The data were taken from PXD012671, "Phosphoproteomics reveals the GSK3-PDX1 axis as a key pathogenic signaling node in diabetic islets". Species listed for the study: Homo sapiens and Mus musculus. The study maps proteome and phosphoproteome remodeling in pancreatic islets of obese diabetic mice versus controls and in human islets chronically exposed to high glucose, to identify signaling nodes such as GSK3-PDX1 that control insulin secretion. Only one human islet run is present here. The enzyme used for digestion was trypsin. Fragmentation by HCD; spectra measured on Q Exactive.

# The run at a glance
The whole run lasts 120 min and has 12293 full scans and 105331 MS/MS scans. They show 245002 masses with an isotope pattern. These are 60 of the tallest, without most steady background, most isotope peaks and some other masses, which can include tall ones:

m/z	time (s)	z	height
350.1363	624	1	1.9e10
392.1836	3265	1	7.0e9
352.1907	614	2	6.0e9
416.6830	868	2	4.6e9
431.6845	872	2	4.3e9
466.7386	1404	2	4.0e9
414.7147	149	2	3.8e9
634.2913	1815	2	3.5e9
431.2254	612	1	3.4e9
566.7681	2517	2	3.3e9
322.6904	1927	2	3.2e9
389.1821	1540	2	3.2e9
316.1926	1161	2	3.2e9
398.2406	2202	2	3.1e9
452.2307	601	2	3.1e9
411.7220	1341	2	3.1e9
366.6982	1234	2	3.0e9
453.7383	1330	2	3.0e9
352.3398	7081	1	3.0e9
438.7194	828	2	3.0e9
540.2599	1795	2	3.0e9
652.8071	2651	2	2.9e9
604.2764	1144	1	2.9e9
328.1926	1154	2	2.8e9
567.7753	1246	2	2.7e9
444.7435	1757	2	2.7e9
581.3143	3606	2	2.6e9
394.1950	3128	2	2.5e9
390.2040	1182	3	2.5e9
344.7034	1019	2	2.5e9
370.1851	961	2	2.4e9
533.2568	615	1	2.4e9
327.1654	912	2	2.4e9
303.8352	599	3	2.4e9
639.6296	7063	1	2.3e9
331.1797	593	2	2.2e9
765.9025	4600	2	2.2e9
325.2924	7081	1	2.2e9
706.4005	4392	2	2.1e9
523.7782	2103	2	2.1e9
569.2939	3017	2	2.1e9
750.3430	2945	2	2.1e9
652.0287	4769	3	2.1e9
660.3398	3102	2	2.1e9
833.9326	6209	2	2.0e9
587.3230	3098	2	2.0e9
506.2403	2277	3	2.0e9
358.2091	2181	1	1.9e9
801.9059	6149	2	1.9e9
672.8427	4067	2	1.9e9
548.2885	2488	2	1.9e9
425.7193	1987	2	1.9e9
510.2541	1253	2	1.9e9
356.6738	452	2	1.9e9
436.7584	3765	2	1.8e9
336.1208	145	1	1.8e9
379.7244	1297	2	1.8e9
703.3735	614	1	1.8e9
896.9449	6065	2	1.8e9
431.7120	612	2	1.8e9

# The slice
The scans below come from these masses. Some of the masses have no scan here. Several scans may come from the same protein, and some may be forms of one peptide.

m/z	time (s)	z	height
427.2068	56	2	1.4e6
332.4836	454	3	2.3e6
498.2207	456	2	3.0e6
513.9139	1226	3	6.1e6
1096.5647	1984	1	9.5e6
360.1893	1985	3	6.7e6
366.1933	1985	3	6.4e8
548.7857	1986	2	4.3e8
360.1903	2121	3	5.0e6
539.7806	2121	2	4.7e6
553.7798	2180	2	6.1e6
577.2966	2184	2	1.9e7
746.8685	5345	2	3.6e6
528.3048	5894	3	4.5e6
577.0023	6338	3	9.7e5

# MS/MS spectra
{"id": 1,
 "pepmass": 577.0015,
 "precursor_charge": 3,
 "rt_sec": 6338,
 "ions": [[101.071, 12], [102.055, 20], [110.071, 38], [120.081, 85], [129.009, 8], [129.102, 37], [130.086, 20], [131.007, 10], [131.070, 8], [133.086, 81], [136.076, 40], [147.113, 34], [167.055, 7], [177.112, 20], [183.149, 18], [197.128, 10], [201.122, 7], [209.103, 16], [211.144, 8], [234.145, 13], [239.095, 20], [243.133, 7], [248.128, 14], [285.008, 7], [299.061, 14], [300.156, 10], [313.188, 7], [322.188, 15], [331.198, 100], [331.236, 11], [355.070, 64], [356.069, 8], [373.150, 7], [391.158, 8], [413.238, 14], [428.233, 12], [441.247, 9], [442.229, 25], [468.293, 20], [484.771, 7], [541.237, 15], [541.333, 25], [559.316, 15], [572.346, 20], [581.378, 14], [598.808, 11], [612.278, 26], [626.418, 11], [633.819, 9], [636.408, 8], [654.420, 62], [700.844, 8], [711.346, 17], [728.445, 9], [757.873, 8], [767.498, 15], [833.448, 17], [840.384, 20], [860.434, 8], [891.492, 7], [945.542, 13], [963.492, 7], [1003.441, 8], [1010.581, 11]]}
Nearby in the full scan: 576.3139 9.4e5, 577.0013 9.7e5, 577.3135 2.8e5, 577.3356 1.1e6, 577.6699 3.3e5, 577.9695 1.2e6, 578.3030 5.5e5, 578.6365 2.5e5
Annotation: 147.113 = y1, 234.145 = y2, 331.198 = y3, 572.346 = y5, 833.448 = y7, 541.333 = b5, 654.420 = b6, 767.498 = b7, 1010.581 = b9, 129.102 = y1-H2O, 130.086 = y1-NH3, 313.188 = y3-H2O, 441.247 = y4-H2O, 442.229 = y4-NH3, 636.408 = b6-H2O, 300.156 = internal IDA, 373.150 = internal ENF-H2O, 391.158 = internal ENF, 413.238 = internal LIDA, 101.071 = imm(Q), 102.055 = imm(E), 120.081 = imm(F)
Best match: KLIDALIENFLQPSK
Confidence: 0.99
From: Glucose 1,6-bisphosphate synthase (PGM2L1, Q6PCE3)

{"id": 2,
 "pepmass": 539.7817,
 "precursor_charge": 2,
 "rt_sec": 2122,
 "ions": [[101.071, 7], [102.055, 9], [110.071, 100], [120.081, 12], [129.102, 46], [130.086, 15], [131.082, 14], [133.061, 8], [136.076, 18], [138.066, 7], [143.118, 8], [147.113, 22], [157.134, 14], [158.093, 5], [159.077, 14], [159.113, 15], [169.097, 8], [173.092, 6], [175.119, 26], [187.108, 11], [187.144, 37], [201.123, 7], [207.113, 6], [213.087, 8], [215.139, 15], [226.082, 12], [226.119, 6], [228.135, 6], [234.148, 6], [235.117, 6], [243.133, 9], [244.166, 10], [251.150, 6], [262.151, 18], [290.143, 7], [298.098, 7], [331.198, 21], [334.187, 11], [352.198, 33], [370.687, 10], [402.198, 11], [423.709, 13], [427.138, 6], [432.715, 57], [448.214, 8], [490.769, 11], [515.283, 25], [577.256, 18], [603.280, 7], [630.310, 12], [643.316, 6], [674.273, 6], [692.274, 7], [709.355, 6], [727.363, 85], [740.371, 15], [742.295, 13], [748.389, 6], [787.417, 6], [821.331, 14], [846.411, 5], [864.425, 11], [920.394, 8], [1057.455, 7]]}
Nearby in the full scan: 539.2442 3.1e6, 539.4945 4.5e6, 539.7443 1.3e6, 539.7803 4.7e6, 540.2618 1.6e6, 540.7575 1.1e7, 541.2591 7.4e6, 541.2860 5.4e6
Annotation: 147.113 = y1, 402.198 = y4, 515.283 = y5, 630.310 = y6, 727.363 = y7, 864.425 = y8, 432.715 = y8²⁺, 215.139 = b2, 352.198 = b3, 129.102 = y1-H2O, 130.086 = y1-NH3, 226.119 = y2-H2O, 709.355 = y7-H2O, 846.411 = y8-H2O, 423.709 = y8-H2O²⁺, 334.187 = b3-H2O, 187.144 = a2, 131.082 = internal GT-CO, 159.077 = internal GT, 213.087 = internal PD, 235.117 = internal HP, 251.150 = internal LH, 110.071 = imm(H)
Best match: TLHPDLGTD(-18.01)K
Confidence: 0.85
Other candidates: TLHPDLGT(-18.01)DK (prob. 0.05)
From: L-lactate dehydrogenase A chain (LDHA, P00338)

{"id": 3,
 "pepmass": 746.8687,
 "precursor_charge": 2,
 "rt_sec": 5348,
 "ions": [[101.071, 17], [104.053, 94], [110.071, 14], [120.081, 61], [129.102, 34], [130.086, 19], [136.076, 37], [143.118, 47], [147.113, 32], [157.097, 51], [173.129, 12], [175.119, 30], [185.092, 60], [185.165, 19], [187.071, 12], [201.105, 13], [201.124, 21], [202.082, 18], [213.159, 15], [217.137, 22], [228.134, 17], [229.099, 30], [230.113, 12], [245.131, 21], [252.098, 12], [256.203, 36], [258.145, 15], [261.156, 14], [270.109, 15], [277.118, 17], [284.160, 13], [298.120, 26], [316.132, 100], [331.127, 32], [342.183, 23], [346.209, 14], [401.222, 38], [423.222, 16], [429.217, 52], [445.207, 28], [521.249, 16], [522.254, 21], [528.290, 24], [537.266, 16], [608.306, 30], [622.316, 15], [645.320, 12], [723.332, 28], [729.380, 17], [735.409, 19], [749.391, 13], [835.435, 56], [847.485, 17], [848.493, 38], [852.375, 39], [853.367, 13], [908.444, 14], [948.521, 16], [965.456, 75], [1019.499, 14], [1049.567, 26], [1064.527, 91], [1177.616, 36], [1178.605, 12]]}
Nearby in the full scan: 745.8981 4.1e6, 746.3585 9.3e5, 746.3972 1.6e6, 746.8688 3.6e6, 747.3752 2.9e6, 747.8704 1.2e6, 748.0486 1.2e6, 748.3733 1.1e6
Annotation: 175.119 = y1, 847.485 = y7, 1064.527 = y9, 1177.616 = y10, 229.099 = b1, 316.132 = b2, 429.217 = b3, 298.120 = b2-H2O, 201.105 = a1, 401.222 = a3, 258.145 = internal SLG, 104.053 = imm(M)
Best match: (+42.01)-WSLGC(+57.02)ILGEM(+15.99)LR
Confidence: 0.90
From: Mitogen-activated protein kinase 15 (MAPK15, Q8TD08)

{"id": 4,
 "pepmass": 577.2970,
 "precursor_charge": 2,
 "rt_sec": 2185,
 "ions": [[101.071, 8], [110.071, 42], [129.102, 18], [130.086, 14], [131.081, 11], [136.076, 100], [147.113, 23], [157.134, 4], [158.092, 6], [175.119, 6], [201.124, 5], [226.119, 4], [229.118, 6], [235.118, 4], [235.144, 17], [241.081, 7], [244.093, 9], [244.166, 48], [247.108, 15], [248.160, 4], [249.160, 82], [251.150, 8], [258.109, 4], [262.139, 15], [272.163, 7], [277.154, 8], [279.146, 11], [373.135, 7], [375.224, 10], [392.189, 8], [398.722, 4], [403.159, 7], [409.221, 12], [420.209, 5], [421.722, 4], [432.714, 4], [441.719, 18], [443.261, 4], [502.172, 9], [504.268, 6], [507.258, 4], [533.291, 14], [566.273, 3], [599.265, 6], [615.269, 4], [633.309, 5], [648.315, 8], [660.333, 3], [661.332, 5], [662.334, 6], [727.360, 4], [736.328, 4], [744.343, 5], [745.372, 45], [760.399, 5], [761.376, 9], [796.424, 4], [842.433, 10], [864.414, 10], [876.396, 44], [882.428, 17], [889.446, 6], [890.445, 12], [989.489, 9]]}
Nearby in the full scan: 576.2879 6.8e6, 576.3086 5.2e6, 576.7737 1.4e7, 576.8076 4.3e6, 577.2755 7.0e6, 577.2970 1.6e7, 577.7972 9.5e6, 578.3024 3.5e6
Annotation: 147.113 = y1, 262.139 = y2, 420.209 = y4, 533.291 = y5, 648.315 = y6, 745.372 = y7, 882.428 = y8, 441.719 = y8²⁺, 272.163 = b2, 409.221 = b3, 129.102 = y1-H2O, 130.086 = y1-NH3, 727.360 = y7-H2O, 864.414 = y8-H2O, 432.714 = y8-H2O²⁺, 131.081 = a1, 244.166 = a2, 599.265 = internal PDLGTD, 110.071 = imm(H)
Best match: (+57.02)-TLHPDLGTDK
Confidence: 0.65
From: L-lactate dehydrogenase A chain (LDHA, P00338), if the peptide is right

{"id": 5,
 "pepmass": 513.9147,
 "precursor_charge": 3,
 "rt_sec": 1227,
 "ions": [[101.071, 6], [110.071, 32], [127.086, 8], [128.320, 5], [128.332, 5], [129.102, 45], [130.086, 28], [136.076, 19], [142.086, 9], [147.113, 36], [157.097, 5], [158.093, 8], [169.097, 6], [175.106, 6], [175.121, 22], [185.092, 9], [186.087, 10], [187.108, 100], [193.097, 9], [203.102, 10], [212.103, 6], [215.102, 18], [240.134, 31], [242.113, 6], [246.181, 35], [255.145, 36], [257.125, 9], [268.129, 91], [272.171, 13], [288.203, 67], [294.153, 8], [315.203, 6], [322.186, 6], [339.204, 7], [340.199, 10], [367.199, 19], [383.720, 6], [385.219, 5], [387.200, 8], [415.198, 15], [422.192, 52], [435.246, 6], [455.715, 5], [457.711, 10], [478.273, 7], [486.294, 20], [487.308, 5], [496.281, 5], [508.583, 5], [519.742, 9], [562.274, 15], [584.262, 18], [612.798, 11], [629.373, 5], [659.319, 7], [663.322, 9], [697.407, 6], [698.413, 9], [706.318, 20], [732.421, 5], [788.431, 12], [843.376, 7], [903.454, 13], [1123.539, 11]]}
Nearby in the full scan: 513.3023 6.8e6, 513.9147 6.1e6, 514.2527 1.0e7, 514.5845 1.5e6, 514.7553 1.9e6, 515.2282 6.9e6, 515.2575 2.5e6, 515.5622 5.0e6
Annotation: 147.113 = y1, 788.431 = y7, 903.454 = y8, 1123.539 = y10, 562.274 = y10²⁺, 612.798 = y11²⁺, 663.322 = y12²⁺, 215.102 = b2, 129.102 = y1-H2O, 130.086 = y1-NH3, 187.108 = a2, 340.199 = internal PNK, 101.071 = imm(Q), 136.076 = imm(Y)
Best match: DVTTGYDSSQPNKK
Confidence: 0.99
From: Glucose 1,6-bisphosphate synthase (PGM2L1, Q6PCE3)

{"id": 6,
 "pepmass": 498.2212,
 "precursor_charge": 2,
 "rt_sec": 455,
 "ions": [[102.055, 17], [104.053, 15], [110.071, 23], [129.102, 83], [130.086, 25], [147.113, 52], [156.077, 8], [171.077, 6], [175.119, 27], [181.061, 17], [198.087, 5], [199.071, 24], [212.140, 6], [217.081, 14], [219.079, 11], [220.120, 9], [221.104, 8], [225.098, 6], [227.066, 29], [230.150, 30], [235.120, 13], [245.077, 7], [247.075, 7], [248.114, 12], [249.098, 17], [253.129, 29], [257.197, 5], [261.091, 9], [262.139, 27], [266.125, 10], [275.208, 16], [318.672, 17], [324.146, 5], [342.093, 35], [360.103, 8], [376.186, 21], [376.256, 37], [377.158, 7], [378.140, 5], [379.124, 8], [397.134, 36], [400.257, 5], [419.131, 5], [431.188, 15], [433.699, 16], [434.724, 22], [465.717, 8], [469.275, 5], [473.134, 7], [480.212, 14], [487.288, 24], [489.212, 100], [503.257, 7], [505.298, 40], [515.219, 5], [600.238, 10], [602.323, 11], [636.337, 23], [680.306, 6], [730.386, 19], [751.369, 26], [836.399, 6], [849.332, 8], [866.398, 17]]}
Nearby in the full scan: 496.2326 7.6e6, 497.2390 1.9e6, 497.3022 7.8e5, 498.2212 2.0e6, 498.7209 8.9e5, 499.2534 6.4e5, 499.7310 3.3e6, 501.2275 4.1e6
Annotation: 147.113 = y1, 275.208 = y2, 376.256 = y3, 505.298 = y4, 636.337 = y5, 318.672 = y5²⁺, 751.369 = y6, 376.186 = y6²⁺, 866.398 = y7, 433.699 = y7²⁺, 245.077 = b2, 360.103 = b3, 849.332 = b7, 129.102 = y1-H2O, 130.086 = y1-NH3, 257.197 = y2-H2O, 487.288 = y4-H2O, 227.066 = b2-H2O, 342.093 = b3-H2O, 473.134 = b4-H2O, 102.055 = a1, 217.081 = a2, 489.212 = precursor-H2O²⁺, 212.140 = internal TK-H2O, 219.079 = internal DM-CO, 230.150 = internal TK, 247.075 = internal DM, 261.091 = internal ME, 104.053 = imm(M)
Best match: EDDMETKK
Confidence: 0.99
From: Protein phosphatase methylesterase 1 (PPME1, Q9Y570)

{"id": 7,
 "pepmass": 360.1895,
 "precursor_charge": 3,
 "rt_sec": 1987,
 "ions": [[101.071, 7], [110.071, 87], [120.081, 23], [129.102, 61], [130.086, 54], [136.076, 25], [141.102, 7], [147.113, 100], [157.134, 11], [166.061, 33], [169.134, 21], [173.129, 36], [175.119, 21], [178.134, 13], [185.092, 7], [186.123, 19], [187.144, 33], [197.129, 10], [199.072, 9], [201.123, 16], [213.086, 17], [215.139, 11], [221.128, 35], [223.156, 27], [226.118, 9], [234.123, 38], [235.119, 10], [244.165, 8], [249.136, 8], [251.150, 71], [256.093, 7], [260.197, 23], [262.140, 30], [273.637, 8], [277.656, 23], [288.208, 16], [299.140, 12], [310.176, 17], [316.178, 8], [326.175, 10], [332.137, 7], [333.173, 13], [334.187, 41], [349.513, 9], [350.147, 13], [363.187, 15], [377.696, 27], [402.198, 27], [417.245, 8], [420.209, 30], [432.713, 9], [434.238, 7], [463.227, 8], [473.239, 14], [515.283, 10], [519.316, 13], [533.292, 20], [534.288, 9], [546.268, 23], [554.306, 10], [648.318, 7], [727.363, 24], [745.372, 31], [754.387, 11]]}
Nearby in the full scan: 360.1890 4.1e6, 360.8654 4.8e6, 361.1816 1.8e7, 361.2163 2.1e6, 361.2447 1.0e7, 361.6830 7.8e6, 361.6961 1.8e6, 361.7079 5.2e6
Annotation: nothing assigned
Best match: unknown

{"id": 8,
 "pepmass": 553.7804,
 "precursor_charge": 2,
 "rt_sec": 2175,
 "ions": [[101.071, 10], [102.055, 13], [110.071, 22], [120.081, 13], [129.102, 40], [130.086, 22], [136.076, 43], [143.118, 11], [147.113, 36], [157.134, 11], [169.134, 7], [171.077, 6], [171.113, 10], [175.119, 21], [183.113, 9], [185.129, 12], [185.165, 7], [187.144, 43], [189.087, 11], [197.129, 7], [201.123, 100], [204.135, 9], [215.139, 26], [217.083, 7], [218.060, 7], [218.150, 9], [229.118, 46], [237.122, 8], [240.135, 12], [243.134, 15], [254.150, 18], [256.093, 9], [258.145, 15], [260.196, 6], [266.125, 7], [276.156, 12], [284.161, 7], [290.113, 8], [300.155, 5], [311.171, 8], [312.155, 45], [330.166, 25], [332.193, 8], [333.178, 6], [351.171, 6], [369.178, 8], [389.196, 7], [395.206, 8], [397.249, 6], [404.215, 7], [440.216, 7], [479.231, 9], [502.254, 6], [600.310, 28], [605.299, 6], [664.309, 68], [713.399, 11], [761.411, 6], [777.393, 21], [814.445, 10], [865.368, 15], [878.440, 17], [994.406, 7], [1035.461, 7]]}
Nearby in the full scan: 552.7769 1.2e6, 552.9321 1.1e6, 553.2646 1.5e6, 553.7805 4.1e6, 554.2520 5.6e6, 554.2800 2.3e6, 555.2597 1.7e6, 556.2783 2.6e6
Annotation: 147.113 = y1, 204.135 = y2, 332.193 = y3, 479.231 = y4, 664.309 = y6, 777.393 = y7, 389.196 = y7²⁺, 878.440 = y8, 229.118 = b2, 330.166 = b3, 129.102 = y1-H2O, 130.086 = y1-NH3, 600.310 = y6-CH4SO, 713.399 = y7-CH4SO, 814.445 = y8-CH4SO, 312.155 = b3-H2O, 201.123 = a2, 143.118 = internal IG-CO, 171.113 = internal IG, 187.144 = internal LT-CO, 197.129 = internal LT-H2O, 215.139 = internal LT, 101.071 = imm(Q)
Best match: DLTIGQM(+15.99)QGK
Confidence: 0.99
From: Protein phosphatase methylesterase 1 (PPME1, Q9Y570)

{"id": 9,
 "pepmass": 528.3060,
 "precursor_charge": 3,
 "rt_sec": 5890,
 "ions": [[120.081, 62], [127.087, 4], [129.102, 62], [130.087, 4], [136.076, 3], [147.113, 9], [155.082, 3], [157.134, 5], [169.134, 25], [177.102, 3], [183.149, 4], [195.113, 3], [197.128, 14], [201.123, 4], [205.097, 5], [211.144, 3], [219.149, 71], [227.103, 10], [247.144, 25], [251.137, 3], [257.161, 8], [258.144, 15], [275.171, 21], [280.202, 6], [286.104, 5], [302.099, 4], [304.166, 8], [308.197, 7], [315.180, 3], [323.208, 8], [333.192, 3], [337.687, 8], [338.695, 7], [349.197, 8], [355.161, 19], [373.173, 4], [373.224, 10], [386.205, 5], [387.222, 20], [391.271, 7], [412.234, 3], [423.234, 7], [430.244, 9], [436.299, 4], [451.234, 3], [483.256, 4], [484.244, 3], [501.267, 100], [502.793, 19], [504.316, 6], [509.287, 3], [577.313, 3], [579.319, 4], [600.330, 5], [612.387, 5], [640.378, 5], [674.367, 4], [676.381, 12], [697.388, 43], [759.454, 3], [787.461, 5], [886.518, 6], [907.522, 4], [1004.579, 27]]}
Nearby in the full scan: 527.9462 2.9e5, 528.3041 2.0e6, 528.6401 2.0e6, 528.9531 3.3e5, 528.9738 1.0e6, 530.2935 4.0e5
Annotation: 147.113 = y1, 275.171 = y2, 501.267 = y4, 251.137 = y4²⁺, 600.330 = y5, 697.388 = y6, 349.197 = y6²⁺, 907.522 = y8, 1004.579 = y9, 502.793 = y9²⁺, 640.378 = y11²⁺, 247.144 = b2, 304.166 = b3, 451.234 = b4, 676.381 = b6, 338.695 = b6²⁺, 387.222 = b7²⁺, 886.518 = b8, 129.102 = y1-H2O, 130.087 = y1-NH3, 257.161 = y2-H2O, 258.144 = y2-NH3, 386.205 = y3-H2O, 483.256 = y4-H2O, 484.244 = y4-NH3, 219.149 = a2, 169.134 = internal PV-CO, 177.102 = internal FG-CO, 183.149 = internal PI-CO, 195.113 = internal PP, 197.128 = internal PV, 205.097 = internal FG, 211.144 = internal PI, 227.103 = internal PE, 308.197 = internal PPI, 323.208 = internal KPP, 333.192 = internal GFK, 355.161 = internal PEQ, 373.224 = internal FKP, 430.244 = internal GFKP, 504.316 = internal PPIPV, 120.081 = imm(F)
Best match: VFGFKPPIPVPEQK
Confidence: 0.99
From: Glucose 1,6-bisphosphate synthase (PGM2L1, Q6PCE3)

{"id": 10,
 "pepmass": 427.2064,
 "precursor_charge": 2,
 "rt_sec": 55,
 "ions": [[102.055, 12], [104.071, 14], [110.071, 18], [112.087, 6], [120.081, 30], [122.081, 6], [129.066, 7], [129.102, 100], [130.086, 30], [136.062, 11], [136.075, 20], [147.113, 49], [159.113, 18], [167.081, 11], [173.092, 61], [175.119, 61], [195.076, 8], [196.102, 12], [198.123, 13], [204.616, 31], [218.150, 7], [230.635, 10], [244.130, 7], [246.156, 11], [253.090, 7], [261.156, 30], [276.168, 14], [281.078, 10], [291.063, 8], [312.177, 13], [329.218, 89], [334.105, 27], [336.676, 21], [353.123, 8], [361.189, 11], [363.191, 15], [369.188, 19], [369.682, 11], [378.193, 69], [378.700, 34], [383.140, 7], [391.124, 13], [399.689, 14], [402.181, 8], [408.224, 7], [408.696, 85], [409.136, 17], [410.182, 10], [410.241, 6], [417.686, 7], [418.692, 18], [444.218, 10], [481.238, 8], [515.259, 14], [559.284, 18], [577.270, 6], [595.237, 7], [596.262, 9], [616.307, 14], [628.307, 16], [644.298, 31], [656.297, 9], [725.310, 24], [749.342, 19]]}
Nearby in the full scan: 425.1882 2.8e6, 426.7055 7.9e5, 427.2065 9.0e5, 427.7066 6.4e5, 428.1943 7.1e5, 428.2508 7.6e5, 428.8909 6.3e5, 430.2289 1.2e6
Annotation: 147.113 = y1, 481.238 = y4, 596.262 = y5, 725.310 = y6, 129.102 = y1-H2O, 130.086 = y1-NH3, 418.692 = precursor-NH3²⁺, 102.055 = imm(E), 136.075 = imm(Y)
Best match: KEDNGYK
Confidence: 0.90
From: Glucose 1,6-bisphosphate synthase (PGM2L1, Q6PCE3)

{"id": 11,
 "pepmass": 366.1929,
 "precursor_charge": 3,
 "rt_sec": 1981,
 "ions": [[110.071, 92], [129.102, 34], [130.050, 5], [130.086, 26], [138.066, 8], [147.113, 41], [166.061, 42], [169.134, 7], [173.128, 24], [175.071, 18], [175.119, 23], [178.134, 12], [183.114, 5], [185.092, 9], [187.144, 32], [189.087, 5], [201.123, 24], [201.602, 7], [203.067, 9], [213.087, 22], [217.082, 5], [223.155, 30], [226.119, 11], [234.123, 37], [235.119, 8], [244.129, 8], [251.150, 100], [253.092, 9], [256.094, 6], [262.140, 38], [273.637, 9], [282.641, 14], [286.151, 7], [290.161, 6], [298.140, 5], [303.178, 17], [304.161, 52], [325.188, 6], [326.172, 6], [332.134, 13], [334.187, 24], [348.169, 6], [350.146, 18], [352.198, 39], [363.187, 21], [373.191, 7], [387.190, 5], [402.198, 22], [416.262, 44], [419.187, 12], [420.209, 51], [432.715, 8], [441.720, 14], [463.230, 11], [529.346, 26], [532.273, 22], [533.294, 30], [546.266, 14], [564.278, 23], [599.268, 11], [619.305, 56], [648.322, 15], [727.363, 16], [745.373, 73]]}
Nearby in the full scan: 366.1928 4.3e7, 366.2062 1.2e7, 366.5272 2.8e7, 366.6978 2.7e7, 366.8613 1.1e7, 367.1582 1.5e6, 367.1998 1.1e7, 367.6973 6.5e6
Against scan 2, this peptide measures about 18.01 Da heavier. The peaks in common include scan 2's b3 and y1. Shifted by that mass, divided by the ion's charge: scan 2's y4 to 420.209, y5 to 533.294, y6 to 648.322, y7 to 745.373, y8²⁺ to 441.720.
Annotation: 147.113 = y1, 262.140 = y2, 363.187 = y3, 420.209 = y4, 533.294 = y5, 648.322 = y6, 745.373 = y7, 373.191 = y7²⁺, 441.720 = y8²⁺, 352.198 = b3, 564.278 = b5, 282.641 = b5²⁺, 129.102 = y1-H2O, 130.086 = y1-NH3, 244.129 = y2-H2O, 402.198 = y4-H2O, 201.602 = y4-H2O²⁺, 727.363 = y7-H2O, 432.715 = y8-H2O²⁺, 334.187 = b3-H2O, 546.266 = b5-H2O, 273.637 = b5-H2O²⁺, 187.144 = a2, 185.092 = internal PD-CO, 189.087 = internal TD-CO, 213.087 = internal PD, 217.082 = internal TD, 223.155 = internal LH-CO, 235.119 = internal HP, 251.150 = internal LH, 326.172 = internal PDL, 350.146 = internal HPD, 387.190 = internal DLGT, 463.230 = internal LHPD, 599.268 = internal PDLGTD, 110.071 = imm(H)
Best match: TLHPDLGTDK
Confidence: 0.99
From: L-lactate dehydrogenase A chain (LDHA, P00338)

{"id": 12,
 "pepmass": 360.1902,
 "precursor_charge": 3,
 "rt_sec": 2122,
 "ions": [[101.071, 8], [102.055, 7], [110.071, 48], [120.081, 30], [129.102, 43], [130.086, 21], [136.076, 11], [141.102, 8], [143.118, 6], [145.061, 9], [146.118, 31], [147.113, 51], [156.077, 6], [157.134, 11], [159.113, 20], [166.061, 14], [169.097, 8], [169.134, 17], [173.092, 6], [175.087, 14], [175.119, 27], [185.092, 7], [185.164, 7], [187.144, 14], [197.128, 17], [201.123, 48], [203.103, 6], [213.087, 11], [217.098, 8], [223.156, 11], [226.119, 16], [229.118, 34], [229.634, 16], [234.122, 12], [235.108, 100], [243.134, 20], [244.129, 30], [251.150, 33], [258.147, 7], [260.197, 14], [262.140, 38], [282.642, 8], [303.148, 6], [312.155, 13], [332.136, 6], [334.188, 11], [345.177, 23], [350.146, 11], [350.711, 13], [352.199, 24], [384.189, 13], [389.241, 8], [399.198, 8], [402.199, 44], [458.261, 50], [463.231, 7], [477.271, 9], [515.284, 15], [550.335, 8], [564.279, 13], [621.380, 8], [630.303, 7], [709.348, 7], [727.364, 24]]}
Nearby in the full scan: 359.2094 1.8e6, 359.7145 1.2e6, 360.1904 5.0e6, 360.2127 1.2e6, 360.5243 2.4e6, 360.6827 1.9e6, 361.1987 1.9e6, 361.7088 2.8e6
The same neutral mass as scan 2, in a different charge state and at about the same time. The peaks in common include scan 2's b3, y1, y4, y5 and y7.
Annotation: 147.113 = y1, 244.129 = y2, 345.177 = y3, 173.092 = y3²⁺, 402.199 = y4, 515.284 = y5, 258.147 = y5²⁺, 727.364 = y7, 352.199 = b3, 564.279 = b5, 282.642 = b5²⁺, 129.102 = y1-H2O, 130.086 = y1-NH3, 226.119 = y2-H2O, 384.189 = y4-H2O, 709.348 = y7-H2O, 197.128 = b2-H2O, 334.188 = b3-H2O, 187.144 = a2, 350.146 = internal HPD, 463.231 = internal LHPD, 110.071 = imm(H)
Best match: TLHPDLGTD(-18.01)K
Confidence: 0.70
Other candidates: TLHPDLGT(-18.01)DK (prob. 0.20)
From: L-lactate dehydrogenase A chain (LDHA, P00338)

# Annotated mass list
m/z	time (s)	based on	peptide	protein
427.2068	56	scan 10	KEDNGYK	PGM2L1
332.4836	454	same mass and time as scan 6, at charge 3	EDDMETKK	PPME1
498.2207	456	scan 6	EDDMETKK	PPME1
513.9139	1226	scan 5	DVTTGYDSSQPNKK	PGM2L1
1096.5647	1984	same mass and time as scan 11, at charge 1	TLHPDLGTDK	LDHA
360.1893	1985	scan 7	unlabelled	-
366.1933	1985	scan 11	TLHPDLGTDK	LDHA
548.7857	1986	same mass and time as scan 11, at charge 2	TLHPDLGTDK	LDHA
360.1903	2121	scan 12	TLHPDLGTD(-18.01)K (site uncertain)	LDHA
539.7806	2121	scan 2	TLHPDLGTD(-18.01)K (site uncertain)	LDHA
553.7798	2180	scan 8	DLTIGQM(+15.99)QGK	PPME1
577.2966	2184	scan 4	(+57.02)-TLHPDLGTDK (uncertain)	LDHA, if the peptide is right
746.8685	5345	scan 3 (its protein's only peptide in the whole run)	(+42.01)-WSLGC(+57.02)ILGEM(+15.99)LR	MAPK15 (rests on one peptide)
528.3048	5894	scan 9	VFGFKPPIPVPEQK	PGM2L1
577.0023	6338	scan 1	KLIDALIENFLQPSK	PGM2L1

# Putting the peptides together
- Scans 1, 5, 9 and 10: 4 peptides of Glucose 1,6-bisphosphate synthase (PGM2L1, Q6PCE3). These scans cover residues 179-185, 279-292, 530-543 and 600-614 of its 622 residues.
- Scans 6 and 8: 2 peptides of Protein phosphatase methylesterase 1 (PPME1, Q9Y570). These scans cover residues 274-281 and 329-338 of its 386 residues.